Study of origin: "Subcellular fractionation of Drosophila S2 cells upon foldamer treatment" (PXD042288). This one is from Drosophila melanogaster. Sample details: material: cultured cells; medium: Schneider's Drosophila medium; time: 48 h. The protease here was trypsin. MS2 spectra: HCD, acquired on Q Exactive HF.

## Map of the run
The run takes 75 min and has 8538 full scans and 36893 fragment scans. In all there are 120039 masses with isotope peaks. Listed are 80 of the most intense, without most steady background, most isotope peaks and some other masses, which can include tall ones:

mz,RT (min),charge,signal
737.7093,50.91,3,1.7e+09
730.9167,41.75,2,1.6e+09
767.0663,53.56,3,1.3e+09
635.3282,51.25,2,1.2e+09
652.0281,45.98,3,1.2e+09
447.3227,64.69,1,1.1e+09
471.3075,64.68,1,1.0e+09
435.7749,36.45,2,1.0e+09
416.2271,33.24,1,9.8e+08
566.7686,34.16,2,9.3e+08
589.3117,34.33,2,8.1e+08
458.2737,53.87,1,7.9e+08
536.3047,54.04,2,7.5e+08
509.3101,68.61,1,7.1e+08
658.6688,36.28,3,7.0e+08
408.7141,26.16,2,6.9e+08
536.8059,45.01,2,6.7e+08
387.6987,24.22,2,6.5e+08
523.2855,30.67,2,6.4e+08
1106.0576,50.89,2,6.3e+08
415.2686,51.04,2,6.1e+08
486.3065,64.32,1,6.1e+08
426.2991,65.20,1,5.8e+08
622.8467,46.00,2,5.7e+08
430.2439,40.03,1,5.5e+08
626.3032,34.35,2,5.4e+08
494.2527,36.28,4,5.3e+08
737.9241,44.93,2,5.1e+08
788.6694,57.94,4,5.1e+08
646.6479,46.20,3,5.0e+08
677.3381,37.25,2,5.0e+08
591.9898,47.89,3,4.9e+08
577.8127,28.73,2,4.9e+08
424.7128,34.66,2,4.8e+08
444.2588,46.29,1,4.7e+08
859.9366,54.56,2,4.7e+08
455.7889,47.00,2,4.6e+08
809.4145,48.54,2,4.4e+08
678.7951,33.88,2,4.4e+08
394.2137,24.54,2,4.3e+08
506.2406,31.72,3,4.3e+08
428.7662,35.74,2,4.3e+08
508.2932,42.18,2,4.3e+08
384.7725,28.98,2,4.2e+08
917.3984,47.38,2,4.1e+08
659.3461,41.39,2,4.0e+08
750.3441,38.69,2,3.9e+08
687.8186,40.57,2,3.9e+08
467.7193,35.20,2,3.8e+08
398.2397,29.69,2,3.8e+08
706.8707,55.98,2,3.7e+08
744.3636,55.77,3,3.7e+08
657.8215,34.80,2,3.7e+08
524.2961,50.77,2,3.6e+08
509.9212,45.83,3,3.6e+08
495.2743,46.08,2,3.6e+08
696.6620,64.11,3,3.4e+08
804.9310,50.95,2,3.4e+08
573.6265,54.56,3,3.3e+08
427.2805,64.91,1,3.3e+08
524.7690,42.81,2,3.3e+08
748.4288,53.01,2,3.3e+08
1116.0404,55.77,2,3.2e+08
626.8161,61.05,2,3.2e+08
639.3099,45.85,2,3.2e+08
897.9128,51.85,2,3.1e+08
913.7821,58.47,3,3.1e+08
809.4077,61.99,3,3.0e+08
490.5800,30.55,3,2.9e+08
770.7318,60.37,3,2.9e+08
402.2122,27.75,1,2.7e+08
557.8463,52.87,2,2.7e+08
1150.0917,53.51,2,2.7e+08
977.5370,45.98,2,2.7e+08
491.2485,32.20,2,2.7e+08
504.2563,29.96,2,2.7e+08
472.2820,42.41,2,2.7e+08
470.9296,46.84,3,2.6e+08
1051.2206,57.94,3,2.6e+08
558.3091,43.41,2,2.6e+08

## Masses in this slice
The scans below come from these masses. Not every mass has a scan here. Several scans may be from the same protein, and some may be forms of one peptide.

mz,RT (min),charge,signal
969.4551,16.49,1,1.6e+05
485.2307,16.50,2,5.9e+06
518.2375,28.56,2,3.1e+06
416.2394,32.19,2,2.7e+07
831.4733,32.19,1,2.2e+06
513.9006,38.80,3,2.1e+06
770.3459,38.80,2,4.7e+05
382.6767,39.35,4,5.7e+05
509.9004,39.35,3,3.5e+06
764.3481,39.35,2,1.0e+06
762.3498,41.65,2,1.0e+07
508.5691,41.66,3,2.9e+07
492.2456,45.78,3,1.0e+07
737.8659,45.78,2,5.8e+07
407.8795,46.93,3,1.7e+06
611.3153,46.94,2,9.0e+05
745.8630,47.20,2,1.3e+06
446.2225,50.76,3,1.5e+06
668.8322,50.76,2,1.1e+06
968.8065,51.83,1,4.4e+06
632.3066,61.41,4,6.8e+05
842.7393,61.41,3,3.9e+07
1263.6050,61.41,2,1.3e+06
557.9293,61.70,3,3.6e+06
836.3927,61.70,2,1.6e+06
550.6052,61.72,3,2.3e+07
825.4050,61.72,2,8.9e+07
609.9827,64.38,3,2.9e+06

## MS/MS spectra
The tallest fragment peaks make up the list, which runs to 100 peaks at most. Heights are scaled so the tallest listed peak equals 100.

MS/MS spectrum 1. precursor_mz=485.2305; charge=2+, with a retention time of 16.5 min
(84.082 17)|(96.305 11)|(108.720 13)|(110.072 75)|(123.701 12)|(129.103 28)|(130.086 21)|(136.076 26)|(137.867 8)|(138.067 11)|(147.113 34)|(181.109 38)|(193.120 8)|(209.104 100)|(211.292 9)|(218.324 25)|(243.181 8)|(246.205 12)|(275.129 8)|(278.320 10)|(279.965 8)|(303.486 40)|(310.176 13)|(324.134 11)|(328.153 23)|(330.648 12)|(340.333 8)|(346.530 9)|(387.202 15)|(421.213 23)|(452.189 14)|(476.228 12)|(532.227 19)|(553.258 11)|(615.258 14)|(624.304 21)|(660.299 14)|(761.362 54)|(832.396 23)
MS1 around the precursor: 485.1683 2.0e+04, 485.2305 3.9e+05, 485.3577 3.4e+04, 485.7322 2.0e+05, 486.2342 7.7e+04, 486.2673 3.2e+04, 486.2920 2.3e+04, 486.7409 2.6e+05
Proposed peptide: HAHADQYK - very strong
Fragment ions: y1 147.113 | y2 310.176 | y4 553.258 | y5 624.304 | y6 761.362 | y7 832.396 | b2 209.104 | b5 532.227 | b6(2+) 330.648 | y1-H2O 129.103 | y1-NH3 130.086 | y3-NH3 421.213 | b3-H2O 328.153 | a2 181.109 | parent-H2O(2+) 476.228 | internal HAD 324.134 | internal HADQ 452.189 | imm(K-NH3) 84.082 | imm(H) 110.072 | imm(Y) 136.076

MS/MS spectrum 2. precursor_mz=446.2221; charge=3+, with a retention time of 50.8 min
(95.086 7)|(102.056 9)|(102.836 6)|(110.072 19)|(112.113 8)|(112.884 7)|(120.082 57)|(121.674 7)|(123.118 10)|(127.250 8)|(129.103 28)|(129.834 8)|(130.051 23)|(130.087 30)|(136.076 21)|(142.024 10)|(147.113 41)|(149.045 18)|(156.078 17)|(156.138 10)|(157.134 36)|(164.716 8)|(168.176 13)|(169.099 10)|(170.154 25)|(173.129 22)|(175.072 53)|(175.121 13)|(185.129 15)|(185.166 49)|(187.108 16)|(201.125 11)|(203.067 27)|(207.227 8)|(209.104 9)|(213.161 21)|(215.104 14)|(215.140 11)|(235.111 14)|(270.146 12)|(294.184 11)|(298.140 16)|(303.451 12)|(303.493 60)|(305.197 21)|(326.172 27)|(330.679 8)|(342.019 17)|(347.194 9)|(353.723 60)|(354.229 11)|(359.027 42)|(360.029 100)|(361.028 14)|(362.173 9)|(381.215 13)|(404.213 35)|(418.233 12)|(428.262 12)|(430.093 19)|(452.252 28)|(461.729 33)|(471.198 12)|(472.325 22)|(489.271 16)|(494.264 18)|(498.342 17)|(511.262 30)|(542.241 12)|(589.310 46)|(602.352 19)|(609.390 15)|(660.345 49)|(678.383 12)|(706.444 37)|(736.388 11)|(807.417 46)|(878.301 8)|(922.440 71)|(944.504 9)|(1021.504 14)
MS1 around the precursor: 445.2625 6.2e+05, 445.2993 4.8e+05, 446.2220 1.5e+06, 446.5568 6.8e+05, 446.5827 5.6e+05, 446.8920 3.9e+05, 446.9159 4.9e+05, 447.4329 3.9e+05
Proposed peptide: DSIVDFAHASFK - very strong
Fragment ions: y1 147.113 | y2 294.184 | y3 381.215 | y4 452.252 | y5 589.310 | y6 660.345 | y6(2+) 330.679 | y7 807.417 | y7(2+) 404.213 | y8 922.440 | y8(2+) 461.729 | y9 1021.504 | y9(2+) 511.262 | b2 203.067 | y1-H2O 129.103 | y1-NH3 130.087 | b3-H2O 298.140 | a2 175.072 | internal VDF 362.173 | internal DFAH 471.198 | imm(H) 110.072 | imm(F) 120.082

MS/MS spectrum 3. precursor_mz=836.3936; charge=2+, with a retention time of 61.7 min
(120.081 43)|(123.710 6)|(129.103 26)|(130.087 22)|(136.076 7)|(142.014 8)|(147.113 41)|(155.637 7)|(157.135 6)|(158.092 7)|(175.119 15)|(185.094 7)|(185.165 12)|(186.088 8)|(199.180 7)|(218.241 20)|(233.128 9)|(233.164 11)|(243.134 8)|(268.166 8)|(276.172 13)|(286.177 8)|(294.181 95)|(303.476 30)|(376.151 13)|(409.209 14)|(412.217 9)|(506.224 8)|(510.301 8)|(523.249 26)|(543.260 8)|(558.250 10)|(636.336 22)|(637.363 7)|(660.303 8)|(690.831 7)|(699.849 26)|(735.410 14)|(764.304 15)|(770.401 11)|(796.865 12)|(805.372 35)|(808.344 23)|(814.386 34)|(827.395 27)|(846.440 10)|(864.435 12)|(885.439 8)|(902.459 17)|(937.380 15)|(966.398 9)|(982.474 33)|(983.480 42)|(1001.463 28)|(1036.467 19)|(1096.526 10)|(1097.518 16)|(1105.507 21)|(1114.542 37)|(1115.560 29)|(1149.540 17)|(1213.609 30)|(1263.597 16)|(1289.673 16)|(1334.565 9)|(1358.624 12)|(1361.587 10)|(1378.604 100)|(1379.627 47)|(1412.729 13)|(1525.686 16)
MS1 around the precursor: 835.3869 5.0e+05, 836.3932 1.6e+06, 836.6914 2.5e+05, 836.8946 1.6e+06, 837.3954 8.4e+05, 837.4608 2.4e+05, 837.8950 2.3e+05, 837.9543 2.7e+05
Proposed peptide: GTDGQVIDEVINDFK with a sodium ion in place of a proton (+21.982 Da) (unlocalised) - strong
Fragment ions: y1 147.113 | y2 294.181 | y3 409.209 | y4 523.249 | y5 636.336 | y6 735.410 | y7 864.435 | y8 1001.463 | y9 1114.542 | y10 1213.609 | y12(2+) 699.849 | b6 558.250 | b8 808.344 | b9 937.380 | b10 1036.467 | b11 1149.540 | b12 1263.597 | b13 1378.604 | b14 1525.686 | y1-H2O 129.103 | y1-NH3 130.087 | y2-H2O 276.172 | y4-NH3 506.224 | y7-H2O 846.440 | y9-H2O 1096.526 | y9-NH3 1097.518 | y12-H2O(2+) 690.831 | b13-NH3 1361.587 | parent-H2O(2+) 827.395 | internal GQ-CO 158.092 | internal GQ 186.088 | imm(F) 120.081

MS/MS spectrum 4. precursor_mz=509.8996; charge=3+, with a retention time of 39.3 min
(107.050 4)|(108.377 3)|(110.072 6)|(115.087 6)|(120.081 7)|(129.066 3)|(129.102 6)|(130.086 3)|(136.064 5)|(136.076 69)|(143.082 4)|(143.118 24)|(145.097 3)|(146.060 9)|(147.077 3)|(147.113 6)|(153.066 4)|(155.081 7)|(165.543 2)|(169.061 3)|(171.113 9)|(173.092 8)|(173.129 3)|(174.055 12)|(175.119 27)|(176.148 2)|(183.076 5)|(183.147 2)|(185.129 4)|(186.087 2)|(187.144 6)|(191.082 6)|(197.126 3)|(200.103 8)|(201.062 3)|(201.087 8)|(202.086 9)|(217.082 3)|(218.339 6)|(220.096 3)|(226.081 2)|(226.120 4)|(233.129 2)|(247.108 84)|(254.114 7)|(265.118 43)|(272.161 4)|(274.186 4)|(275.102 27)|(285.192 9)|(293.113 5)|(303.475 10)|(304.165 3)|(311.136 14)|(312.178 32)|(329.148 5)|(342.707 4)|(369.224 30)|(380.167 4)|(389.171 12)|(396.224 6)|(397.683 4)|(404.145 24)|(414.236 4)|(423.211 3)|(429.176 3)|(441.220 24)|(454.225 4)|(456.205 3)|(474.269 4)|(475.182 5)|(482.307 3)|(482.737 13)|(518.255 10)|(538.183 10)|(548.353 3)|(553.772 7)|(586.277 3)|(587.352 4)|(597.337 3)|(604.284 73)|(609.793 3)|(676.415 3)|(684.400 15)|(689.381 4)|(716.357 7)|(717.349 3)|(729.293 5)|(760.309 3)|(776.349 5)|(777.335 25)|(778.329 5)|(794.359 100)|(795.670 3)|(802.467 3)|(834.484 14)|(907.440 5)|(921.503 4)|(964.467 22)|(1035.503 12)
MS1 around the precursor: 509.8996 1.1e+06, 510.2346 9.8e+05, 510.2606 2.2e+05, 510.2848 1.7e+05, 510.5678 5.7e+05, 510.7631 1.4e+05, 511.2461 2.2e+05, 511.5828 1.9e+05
Proposed peptide: EYEAAGIW(kyn)YEHR - strong
Fragment ions: y1 175.119 | y2 312.178 | y3 441.220 | y4 604.284 | y5 794.359 | y5(2+) 397.683 | y6 907.440 | y6(2+) 454.225 | y7 964.467 | y7(2+) 482.737 | y8 1035.503 | y8(2+) 518.255 | y9(2+) 553.772 | b2 293.113 | y3-H2O 423.211 | y4-H2O 586.277 | y5-H2O 776.349 | y5-NH3 777.335 | y5-NH3(2+) 389.171 | b2-H2O 275.102 | b3-H2O 404.145 | b4-H2O 475.182 | a2 265.118 | internal AA-CO 115.087 | internal AG 129.066 | internal AA 143.082 | internal GI-CO 143.118 | internal GI 171.113 | internal EA-CO 173.092 | internal EA-H2O 183.076 | internal AAG 200.103 | internal EA 201.087 | internal IW(kyn) 304.165 | internal EAAG 329.148 | imm(H) 110.072 | imm(Y) 136.076

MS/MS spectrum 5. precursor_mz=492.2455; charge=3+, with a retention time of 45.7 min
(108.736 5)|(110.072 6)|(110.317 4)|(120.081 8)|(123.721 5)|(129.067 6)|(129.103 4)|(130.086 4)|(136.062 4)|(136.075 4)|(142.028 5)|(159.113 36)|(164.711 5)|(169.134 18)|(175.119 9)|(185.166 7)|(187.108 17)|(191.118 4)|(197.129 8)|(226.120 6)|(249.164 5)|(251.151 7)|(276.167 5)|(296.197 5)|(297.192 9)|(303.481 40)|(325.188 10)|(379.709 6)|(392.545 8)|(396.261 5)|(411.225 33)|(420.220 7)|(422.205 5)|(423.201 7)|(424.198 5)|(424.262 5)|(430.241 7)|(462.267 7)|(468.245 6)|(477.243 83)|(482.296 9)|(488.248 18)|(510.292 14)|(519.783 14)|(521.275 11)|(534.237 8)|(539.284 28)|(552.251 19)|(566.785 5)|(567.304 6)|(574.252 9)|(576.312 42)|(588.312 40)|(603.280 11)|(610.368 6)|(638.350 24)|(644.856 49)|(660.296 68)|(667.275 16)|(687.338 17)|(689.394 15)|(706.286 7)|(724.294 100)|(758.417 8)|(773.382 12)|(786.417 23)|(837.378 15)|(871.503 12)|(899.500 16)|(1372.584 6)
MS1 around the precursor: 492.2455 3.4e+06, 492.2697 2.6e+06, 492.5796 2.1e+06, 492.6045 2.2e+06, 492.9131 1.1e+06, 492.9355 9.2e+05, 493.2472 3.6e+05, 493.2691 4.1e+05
Proposed peptide: AGPVVDVLGDEM(ox)TR - very strong
Fragment ions: y1 175.119 | y2 276.167 | y3 423.201 | y4 552.251 | y5 667.275 | y6 724.294 | y7 837.378 | b2 129.067 | b3 226.120 | b4 325.188 | b5 424.262 | b6 539.284 | b7 638.350 | y4-CH4SO 488.248 | y4-H2O 534.237 | y6-CH4SO 660.296 | y6-H2O 706.286 | y7-CH4SO 773.382 | b6-H2O 521.275 | a4 297.192 | a5 396.261 | internal PVV 296.197 | internal PVVD 411.225 | internal PVVDV 510.292

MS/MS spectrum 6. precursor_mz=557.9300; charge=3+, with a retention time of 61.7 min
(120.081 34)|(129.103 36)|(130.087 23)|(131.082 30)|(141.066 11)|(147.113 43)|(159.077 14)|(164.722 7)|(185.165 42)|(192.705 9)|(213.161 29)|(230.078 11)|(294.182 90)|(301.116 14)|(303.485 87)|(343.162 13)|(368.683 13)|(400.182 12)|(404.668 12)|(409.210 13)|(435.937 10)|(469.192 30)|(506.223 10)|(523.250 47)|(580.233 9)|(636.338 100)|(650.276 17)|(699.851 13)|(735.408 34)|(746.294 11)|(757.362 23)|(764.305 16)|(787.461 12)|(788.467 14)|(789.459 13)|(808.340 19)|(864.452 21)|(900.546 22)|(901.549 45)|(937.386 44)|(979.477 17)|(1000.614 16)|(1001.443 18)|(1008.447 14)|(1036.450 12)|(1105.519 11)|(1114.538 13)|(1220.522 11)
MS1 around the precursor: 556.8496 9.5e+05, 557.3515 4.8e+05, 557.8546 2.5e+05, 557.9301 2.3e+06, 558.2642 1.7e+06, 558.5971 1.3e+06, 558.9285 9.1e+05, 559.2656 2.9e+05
Same neutral mass as scan 3, in a different charge state and at about the same time. Shared peaks include scan 3's y3, y4, y5, y6, y7, y8, y9 and y12(2+).
Proposed peptide: GTDGQVIDEVINDFK with a sodium ion in place of a proton (+21.982 Da) (unlocalised) - strong
Fragment ions: y1 147.113 | y2 294.182 | y3 409.210 | y4 523.250 | y5 636.338 | y6 735.408 | y7 864.452 | y8 1001.443 | y9 1114.538 | y12(2+) 699.851 | y13(2+) 757.362 | b2 159.077 | b8 808.340 | b9 937.386 | b10 1036.450 | y1-H2O 129.103 | y1-NH3 130.087 | y4-NH3 506.223 | b2-H2O 141.066 | a2 131.082 | internal VI-CO 185.165 | internal VI 213.161 | internal ND 230.078 | internal DGQ 301.116 | internal IND 343.162 | internal DGQV 400.182 | imm(F) 120.081

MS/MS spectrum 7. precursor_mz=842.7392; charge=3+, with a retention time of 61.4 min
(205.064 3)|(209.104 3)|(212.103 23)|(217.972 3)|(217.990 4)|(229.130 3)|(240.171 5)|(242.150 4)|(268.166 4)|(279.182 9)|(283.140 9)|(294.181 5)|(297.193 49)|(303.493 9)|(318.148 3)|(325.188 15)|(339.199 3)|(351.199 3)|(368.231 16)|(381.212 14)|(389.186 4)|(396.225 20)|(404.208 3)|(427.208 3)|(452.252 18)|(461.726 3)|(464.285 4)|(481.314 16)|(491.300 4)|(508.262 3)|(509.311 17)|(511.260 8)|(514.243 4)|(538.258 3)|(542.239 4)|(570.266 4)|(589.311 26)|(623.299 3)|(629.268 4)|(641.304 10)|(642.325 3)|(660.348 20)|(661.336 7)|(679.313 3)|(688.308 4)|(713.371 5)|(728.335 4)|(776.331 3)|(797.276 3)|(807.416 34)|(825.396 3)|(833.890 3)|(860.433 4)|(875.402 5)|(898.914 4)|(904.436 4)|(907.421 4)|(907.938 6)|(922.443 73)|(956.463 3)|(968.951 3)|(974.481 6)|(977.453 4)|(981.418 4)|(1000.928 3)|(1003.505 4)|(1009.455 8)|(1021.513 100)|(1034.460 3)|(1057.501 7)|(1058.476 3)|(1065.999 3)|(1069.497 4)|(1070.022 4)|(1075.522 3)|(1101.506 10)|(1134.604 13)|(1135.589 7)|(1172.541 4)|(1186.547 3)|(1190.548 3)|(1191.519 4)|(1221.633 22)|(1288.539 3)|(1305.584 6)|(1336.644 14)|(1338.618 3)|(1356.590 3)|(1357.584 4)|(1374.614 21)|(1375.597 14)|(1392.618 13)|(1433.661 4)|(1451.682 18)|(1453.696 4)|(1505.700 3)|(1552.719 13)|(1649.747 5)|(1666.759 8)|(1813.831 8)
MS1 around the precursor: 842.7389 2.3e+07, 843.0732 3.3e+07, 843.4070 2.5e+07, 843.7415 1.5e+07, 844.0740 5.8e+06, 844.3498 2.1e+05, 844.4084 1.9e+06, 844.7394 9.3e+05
Against scan 2, this peptide measures about 1189.55 Da heavier. The peaks in common include that scan's y5, y6, y7, y7(2+), y8, y8(2+), y9 and y9(2+). Moved by the same mass: scan 2's b2 to 1392.618 (b14 here), y1 to 1336.644 (y12 here).
Proposed peptide: GPGIALGM(ox)FNTDDSIVDFAHASFK - very strong
Fragment ions: y2 294.181 | y3 381.212 | y4 452.252 | y5 589.311 | y6 660.348 | y7 807.416 | y7(2+) 404.208 | y8 922.443 | y8(2+) 461.726 | y9 1021.513 | y9(2+) 511.260 | y10 1134.604 | y11 1221.633 | y12 1336.644 | y13 1451.682 | y14 1552.719 | y15 1666.759 | y15(2+) 833.890 | y16 1813.831 | y16(2+) 907.421 | y18(2+) 1009.455 | y19(2+) 1065.999 | y20(2+) 1101.506 | y22(2+) 1186.547 | b3 212.103 | b4 325.188 | b5 396.225 | b6 509.311 | b8 713.371 | b9 860.433 | b10 974.481 | b11 1075.522 | b12 1190.548 | b13 1305.584 | b14 1392.618 | b15 1505.700 | y6-H2O 642.325 | y8-H2O 904.436 | y9-H2O 1003.505 | y13-H2O 1433.661 | y15-NH3 1649.747 | y16-NH3(2+) 898.914 | y18-CH4SO(2+) 977.453 | y18-NH3(2+) 1000.928 | b6-H2O 491.300 | b10-H2O 956.463 | b11-H2O 1057.501 | b12-H2O 1172.541 | b13-NH3 1288.539 | b14-H2O 1374.614 | b14-NH3 1375.597 | a4 297.193 | a5 368.231 | a6 481.314 | internal GM(ox) 205.064 | internal AH 209.104 | internal GIA 242.150 | internal PGI 268.166 | internal LGM(ox) 318.148 | internal ALGM(ox) 389.186 | internal FAHA 427.208

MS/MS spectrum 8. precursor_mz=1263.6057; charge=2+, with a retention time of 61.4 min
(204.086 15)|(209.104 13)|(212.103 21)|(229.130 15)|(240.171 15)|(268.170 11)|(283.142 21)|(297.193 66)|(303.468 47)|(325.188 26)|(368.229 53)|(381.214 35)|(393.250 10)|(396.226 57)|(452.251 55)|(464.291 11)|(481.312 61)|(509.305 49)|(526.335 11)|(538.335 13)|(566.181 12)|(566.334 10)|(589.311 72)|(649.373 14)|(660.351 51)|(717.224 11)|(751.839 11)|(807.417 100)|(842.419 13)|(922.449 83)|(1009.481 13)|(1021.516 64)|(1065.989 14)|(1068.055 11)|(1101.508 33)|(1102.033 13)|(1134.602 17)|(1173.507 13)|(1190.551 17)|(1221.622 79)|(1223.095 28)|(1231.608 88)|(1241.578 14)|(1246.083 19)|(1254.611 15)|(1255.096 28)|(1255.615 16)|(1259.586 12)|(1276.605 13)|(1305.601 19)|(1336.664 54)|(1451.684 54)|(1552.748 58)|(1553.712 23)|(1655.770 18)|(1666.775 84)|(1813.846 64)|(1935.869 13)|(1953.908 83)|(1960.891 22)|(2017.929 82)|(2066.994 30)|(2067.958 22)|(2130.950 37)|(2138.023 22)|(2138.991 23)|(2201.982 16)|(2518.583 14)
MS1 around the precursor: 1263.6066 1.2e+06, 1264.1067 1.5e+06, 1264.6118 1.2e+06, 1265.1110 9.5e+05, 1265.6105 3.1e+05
The same neutral mass as scan 7, in a different charge state and at about the same time. Recurring here: that scan's y11, y12, y13, y14, y15, y16, y19(2+) and y20(2+).
Proposed peptide: GPGIALGM(ox)FNTDDSIVDFAHASFK - very strong
Fragment ions: y3 381.214 | y4 452.251 | y5 589.311 | y6 660.351 | y7 807.417 | y8 922.449 | y9 1021.516 | y10 1134.602 | y11 1221.622 | y12 1336.664 | y13 1451.684 | y14 1552.748 | y15 1666.775 | y16 1813.846 | y17 1960.891 | y18 2017.929 | y19 2130.950 | y19(2+) 1065.989 | y20 2201.982 | y20(2+) 1101.508 | b3 212.103 | b4 325.188 | b5 396.226 | b6 509.305 | b7 566.334 | b12 1190.551 | b13 1305.601 | y18-CH4SO 1953.908 | y19-CH4SO 2066.994 | y20-CH4SO 2138.023 | b8-CH4SO 649.373 | b9-H2O 842.419 | b12-NH3 1173.507 | b13-CH4SO 1241.578 | a4 297.193 | a5 368.229 | a6 481.312 | a7 538.335 | parent-CH4SO(2+) 1231.608 | parent-H2O(2+) 1254.611 | parent-NH3(2+) 1255.096 | internal AH 209.104

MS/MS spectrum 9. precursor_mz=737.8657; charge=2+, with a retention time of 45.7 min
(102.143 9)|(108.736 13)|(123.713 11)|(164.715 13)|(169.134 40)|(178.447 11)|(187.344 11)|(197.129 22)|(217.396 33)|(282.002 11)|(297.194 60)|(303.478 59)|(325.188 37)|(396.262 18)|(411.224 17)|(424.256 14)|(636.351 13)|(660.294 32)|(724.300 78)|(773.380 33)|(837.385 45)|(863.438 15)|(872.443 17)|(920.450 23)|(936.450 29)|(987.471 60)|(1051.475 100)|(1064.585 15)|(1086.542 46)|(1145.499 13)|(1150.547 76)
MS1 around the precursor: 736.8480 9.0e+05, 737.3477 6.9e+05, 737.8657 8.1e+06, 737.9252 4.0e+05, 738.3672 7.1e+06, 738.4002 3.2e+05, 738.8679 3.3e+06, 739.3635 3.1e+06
The same neutral mass as scan 5, at another charge and at about the same time. The peaks in common include that scan's b4, b5, y6 and y7.
Proposed peptide: AGPVVDVLGDEM(ox)TR - strong
Fragment ions: y6 724.300 | y7 837.385 | y8 936.450 | y9 1051.475 | y10 1150.547 | b4 325.188 | b5 424.256 | y6-CH4SO 660.294 | y7-CH4SO 773.380 | y10-CH4SO 1086.542 | a4 297.194 | a5 396.262 | internal PVVD 411.224

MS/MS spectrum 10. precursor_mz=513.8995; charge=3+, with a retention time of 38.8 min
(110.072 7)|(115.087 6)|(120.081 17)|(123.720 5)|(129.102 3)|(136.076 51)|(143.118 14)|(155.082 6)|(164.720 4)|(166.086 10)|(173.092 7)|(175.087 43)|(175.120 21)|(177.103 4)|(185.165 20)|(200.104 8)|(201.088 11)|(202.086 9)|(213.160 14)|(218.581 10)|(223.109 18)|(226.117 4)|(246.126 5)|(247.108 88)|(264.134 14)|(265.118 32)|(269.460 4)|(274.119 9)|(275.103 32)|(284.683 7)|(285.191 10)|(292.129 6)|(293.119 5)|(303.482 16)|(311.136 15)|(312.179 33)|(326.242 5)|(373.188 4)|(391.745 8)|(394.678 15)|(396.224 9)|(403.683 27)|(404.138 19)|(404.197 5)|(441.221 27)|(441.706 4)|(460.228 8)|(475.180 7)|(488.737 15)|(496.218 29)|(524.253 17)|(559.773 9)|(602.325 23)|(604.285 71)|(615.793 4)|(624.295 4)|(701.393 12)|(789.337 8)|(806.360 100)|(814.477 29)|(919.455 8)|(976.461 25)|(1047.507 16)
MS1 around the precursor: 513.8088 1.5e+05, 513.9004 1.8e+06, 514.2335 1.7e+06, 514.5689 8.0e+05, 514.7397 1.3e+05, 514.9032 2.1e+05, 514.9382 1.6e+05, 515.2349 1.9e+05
Against scan 4, the neutral mass is about 12.00 Da heavier. Shared peaks include that scan's y1, y2, y3 and y4. Shifted by that mass, divided by the ion's charge: scan 4's y5 to 806.360, y5(2+) to 403.683, y6(2+) to 460.228, y7 to 976.461, y7(2+) to 488.737.
Proposed peptide: EYEAAGIW(ox)YEHR - strong
Fragment ions: y1 175.120 | y2 312.179 | y3 441.221 | y4 604.285 | y5 806.360 | y5(2+) 403.683 | y6(2+) 460.228 | y7 976.461 | y7(2+) 488.737 | y8 1047.507 | y8(2+) 524.253 | y9(2+) 559.773 | y10(2+) 624.295 | y5-NH3 789.337 | y5-H2O(2+) 394.678 | b2-H2O 275.103 | b4-H2O 475.180 | a2 265.118 | internal EA-CO 173.092 | internal AAG 200.104 | internal EA 201.088 | internal GIW(ox) 373.188 | imm(H) 110.072 | imm(Y) 136.076

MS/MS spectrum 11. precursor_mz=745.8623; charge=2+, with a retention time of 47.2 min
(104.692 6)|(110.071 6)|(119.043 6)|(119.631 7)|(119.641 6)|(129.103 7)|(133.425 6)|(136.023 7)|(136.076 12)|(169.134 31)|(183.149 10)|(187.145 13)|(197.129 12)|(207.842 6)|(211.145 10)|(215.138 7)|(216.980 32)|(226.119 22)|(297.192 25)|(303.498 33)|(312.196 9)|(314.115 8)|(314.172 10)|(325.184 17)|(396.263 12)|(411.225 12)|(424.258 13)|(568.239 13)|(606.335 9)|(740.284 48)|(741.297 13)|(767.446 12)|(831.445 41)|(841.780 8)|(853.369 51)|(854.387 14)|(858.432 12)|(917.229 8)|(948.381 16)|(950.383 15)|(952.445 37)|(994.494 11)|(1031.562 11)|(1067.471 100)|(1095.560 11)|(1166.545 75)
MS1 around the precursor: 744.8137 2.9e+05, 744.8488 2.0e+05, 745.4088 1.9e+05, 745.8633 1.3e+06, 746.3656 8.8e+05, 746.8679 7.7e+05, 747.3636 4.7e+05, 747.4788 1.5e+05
Compared with scan 9, this peptide measures about 15.99 Da heavier. The peaks in common include that scan's b4 and b5. Moved by the same mass: scan 9's y6 to 740.284, y7 to 853.369, y8 to 952.445, y9 to 1067.471, y10 to 1166.545.
Proposed peptide: AGPVVDVLGDEM(diox)TR - strong
Fragment ions: y4 568.239 | y6 740.284 | y7 853.369 | y8 952.445 | y9 1067.471 | y10 1166.545 | b3 226.119 | b4 325.184 | b5 424.258 | a4 297.192 | a5 396.263 | internal PV-CO 169.134 | internal PV 197.129 | internal VVD 314.172 | internal PVVD 411.225

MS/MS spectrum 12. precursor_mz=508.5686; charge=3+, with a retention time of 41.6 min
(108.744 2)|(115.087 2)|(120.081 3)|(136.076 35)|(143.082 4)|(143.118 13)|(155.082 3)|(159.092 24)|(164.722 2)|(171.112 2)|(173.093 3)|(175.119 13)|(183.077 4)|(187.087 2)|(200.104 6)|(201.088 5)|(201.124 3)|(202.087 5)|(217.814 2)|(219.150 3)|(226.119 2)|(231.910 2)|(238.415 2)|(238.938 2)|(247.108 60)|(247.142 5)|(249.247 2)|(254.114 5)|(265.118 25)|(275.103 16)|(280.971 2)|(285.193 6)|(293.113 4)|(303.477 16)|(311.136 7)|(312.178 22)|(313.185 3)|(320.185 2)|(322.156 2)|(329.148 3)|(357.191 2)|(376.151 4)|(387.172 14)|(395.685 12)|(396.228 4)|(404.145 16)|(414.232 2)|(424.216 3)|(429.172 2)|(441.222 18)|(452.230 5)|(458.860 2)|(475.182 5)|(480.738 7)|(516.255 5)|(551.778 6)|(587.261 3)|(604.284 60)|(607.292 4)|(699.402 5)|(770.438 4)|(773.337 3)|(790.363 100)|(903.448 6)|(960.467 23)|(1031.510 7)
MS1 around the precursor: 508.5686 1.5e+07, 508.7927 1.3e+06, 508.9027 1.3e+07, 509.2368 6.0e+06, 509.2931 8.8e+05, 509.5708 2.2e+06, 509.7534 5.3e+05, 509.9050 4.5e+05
Compared with scan 4, this peptide measures about 3.99 Da lighter. Shared peaks include scan 4's b2, y1, y2, y3 and y4. Shifted by that mass, divided by the ion's charge: that scan's y5 to 790.363, y5(2+) to 395.685, y6 to 903.448, y6(2+) to 452.230, y7 to 960.467.
Proposed peptide: EYEAAGIWYEHR - very strong
Fragment ions: y1 175.119 | y2 312.178 | y3 441.222 | y4 604.284 | y5 790.363 | y5(2+) 395.685 | y6 903.448 | y6(2+) 452.230 | y7 960.467 | y7(2+) 480.738 | y8 1031.510 | y8(2+) 516.255 | y9(2+) 551.778 | b2 293.113 | y4-NH3 587.261 | y5-NH3 773.337 | y5-NH3(2+) 387.172 | y10-H2O(2+) 607.292 | b2-H2O 275.103 | b3-H2O 404.145 | b4-H2O 475.182 | a2 265.118 | internal AA-CO 115.087 | internal AA 143.082 | internal GI-CO 143.118 | internal GI 171.112 | internal EA-CO 173.093 | internal EA-H2O 183.077 | internal AAG 200.104 | internal EA 201.088 | internal AAGI 313.185 | internal EAAG 329.148 | internal GIW 357.191 | imm(Y) 136.076 | imm(W) 159.092

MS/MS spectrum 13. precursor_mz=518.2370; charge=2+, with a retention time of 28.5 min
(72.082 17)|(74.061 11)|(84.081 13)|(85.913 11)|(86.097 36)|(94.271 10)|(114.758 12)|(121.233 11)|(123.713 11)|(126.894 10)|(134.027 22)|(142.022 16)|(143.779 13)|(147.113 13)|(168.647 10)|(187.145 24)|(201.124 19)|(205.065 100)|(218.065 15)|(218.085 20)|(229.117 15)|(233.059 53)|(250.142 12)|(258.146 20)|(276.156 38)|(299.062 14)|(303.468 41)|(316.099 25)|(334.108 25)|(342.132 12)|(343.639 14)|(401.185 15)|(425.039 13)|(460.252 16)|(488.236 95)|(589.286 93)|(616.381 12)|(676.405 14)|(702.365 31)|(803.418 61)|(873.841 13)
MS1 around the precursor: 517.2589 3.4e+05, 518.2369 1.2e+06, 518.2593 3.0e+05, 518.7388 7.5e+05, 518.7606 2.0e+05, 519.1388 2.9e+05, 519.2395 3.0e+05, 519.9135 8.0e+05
Proposed peptide: C[+58.0055]ATITPDEK - strong
Fragment ions: y1 147.113 | y2 276.156 | y4 488.236 | y5 589.286 | y6 702.365 | y7 803.418 | b2 233.059 | b3 334.108 | y2-H2O 258.146 | b3-H2O 316.099 | a1 134.027 | a2 205.065 | internal PDE 342.132 | imm(T) 74.061 | imm(K-NH3) 84.081 | imm(L/I) 86.097

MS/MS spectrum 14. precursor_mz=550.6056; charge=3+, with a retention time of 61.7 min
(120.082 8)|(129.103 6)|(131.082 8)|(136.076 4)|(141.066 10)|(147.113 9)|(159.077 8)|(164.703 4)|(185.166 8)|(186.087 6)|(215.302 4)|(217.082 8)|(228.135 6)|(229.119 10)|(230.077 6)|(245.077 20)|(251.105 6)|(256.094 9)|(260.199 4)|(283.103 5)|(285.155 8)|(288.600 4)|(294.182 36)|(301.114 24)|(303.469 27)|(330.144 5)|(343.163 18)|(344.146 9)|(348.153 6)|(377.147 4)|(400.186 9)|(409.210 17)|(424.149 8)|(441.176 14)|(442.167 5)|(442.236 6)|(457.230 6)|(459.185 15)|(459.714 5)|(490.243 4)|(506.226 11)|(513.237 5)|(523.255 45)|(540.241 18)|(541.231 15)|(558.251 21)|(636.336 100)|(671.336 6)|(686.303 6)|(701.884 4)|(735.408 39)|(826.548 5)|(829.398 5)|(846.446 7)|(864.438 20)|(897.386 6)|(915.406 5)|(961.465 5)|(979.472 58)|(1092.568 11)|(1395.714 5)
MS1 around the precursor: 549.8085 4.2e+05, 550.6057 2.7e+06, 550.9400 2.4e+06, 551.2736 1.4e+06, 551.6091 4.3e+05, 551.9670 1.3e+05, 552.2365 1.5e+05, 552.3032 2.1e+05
Relative to scan 6, this peptide measures about 21.97 Da lighter. Recurring here: scan 6's b2, y1, y2, y3, y4, y5, y6 and y7. Moved by the same mass: scan 6's b9 to 915.406, y8 to 979.472, y9 to 1092.568.
Proposed peptide: GTDGQVIDEVINDFK - very strong
Fragment ions: y1 147.113 | y2 294.182 | y3 409.210 | y4 523.255 | y5 636.336 | y6 735.408 | y7 864.438 | y8 979.472 | y8(2+) 490.243 | y9 1092.568 | b2 159.077 | b5 459.185 | b6 558.251 | b7 671.336 | b9 915.406 | y1-H2O 129.103 | y4-NH3 506.226 | y7-H2O 846.446 | y8-H2O 961.465 | b2-H2O 141.066 | b3-H2O 256.094 | b5-H2O 441.176 | b6-H2O 540.241 | b6-NH3 541.231 | b9-H2O 897.386 | a2 131.082 | internal GQ 186.087 | internal TD 217.082 | internal QV 228.135 | internal ID 229.119 | internal ND 230.077 | internal DE 245.077 | internal GQV 285.155 | internal DGQ 301.114 | internal IND 343.163 | internal DEV 344.146 | internal NDF 377.147 | internal DGQV 400.186 | internal VIDE 457.230 | imm(F) 120.082

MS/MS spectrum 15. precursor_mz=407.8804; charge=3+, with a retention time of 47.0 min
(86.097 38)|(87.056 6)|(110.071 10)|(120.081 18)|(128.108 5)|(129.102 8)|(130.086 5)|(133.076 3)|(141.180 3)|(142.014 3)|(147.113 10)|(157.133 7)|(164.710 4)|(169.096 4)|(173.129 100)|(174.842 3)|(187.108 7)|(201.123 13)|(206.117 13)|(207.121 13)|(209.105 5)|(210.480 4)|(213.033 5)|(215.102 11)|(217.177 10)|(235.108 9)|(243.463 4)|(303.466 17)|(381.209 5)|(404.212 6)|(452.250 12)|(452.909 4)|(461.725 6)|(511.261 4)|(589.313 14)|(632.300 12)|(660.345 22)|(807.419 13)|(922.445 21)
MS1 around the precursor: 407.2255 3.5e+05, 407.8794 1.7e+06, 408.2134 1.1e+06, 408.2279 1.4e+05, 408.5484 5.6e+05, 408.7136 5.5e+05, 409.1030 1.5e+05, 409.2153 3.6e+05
Against scan 2, this peptide measures about 115.03 Da lighter. The peaks in common include that scan's y4, y5, y6, y7, y7(2+), y8, y8(2+) and y9(2+).
Proposed peptide: SIVDFAHASFK - very strong
Fragment ions: y1 147.113 | y3 381.209 | y4 452.250 | y5 589.313 | y6 660.345 | y7 807.419 | y7(2+) 404.212 | y8 922.445 | y8(2+) 461.725 | y9(2+) 511.261 | b2 201.123 | y1-H2O 129.102 | y1-NH3 130.086 | a2 173.129 | internal VD-CO 187.108 | internal AH 209.105 | internal VD 215.102 | internal SF 235.108 | imm(L/I) 86.097 | imm(H) 110.071 | imm(F) 120.081

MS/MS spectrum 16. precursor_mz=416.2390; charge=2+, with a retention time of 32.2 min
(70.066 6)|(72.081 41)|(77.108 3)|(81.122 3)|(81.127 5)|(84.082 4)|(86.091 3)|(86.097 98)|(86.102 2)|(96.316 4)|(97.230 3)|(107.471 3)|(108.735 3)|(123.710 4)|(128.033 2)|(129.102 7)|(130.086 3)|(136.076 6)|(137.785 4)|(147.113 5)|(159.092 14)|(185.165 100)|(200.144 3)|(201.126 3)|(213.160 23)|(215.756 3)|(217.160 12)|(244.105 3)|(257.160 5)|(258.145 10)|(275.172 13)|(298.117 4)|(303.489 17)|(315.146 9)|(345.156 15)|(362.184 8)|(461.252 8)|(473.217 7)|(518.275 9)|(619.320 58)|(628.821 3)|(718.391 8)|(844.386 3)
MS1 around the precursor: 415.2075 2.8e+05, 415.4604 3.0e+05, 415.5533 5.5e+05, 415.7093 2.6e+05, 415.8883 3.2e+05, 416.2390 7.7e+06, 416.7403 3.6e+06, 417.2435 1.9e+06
Proposed peptide: LVTGWQK - very strong
Fragment ions: y1 147.113 | y2 275.172 | y3 461.252 | y4 518.275 | y5 619.320 | y6 718.391 | b2 213.160 | y1-H2O 129.102 | y1-NH3 130.086 | y2-H2O 257.160 | y2-NH3 258.145 | a2 185.165 | internal VT 201.126 | internal WQ 315.146 | internal TGW 345.156 | internal TGWQ 473.217 | imm(V) 72.081 | imm(K-NH3) 84.082 | imm(L/I) 86.097 | imm(W) 159.092

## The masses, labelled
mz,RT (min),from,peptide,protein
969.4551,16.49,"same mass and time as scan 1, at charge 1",HAHADQYK,Idh
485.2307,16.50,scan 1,HAHADQYK,Idh
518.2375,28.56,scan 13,C[+58.0055]ATITPDEK,Idh
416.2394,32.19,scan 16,LVTGWQK,Idh
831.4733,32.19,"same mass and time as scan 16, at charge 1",LVTGWQK,Idh
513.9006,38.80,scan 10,EYEAAGIW(ox)YEHR,Idh
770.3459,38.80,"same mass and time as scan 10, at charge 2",EYEAAGIW(ox)YEHR,Idh
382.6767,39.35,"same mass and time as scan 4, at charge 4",EYEAAGIW(kyn)YEHR,Idh
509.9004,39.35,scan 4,EYEAAGIW(kyn)YEHR,Idh
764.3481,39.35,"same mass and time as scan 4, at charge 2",EYEAAGIW(kyn)YEHR,Idh
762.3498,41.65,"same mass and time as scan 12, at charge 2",EYEAAGIWYEHR,Idh
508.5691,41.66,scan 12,EYEAAGIWYEHR,Idh
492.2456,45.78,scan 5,AGPVVDVLGDEM(ox)TR,Idh
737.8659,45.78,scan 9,AGPVVDVLGDEM(ox)TR,Idh
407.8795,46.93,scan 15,SIVDFAHASFK,Idh
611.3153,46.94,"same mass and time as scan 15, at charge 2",SIVDFAHASFK,Idh
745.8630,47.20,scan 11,AGPVVDVLGDEM(diox)TR,Idh
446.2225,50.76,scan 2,DSIVDFAHASFK,Idh
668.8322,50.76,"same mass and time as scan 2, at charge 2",DSIVDFAHASFK,Idh
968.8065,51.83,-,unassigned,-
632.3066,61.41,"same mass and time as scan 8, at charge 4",GPGIALGM(ox)FNTDDSIVDFAHASFK,Idh
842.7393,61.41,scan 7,GPGIALGM(ox)FNTDDSIVDFAHASFK,Idh
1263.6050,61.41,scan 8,GPGIALGM(ox)FNTDDSIVDFAHASFK,Idh
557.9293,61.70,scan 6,"GTDGQVIDEVINDFK and a sodium ion in place of a proton (+21.982 Da), position not fixed by the fragments",Idh
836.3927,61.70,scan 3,"GTDGQVIDEVINDFK and a sodium ion in place of a proton (+21.982 Da), position not fixed by the fragments",Idh
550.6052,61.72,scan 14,GTDGQVIDEVINDFK,Idh
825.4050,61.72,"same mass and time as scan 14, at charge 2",GTDGQVIDEVINDFK,Idh
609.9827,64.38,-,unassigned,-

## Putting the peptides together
- Scans 1, 2, 3, 4, 5, 6, 7, 8, 9, 10, 11, 12, 13, 14, 15 and 16: 9 peptides of Isocitrate dehydrogenase [NADP] (Idh, B7Z0E0). These scans cover residues 70-83, 136-144, 183-189, 196-203, 221-259 and 299-310 of its 479 residues.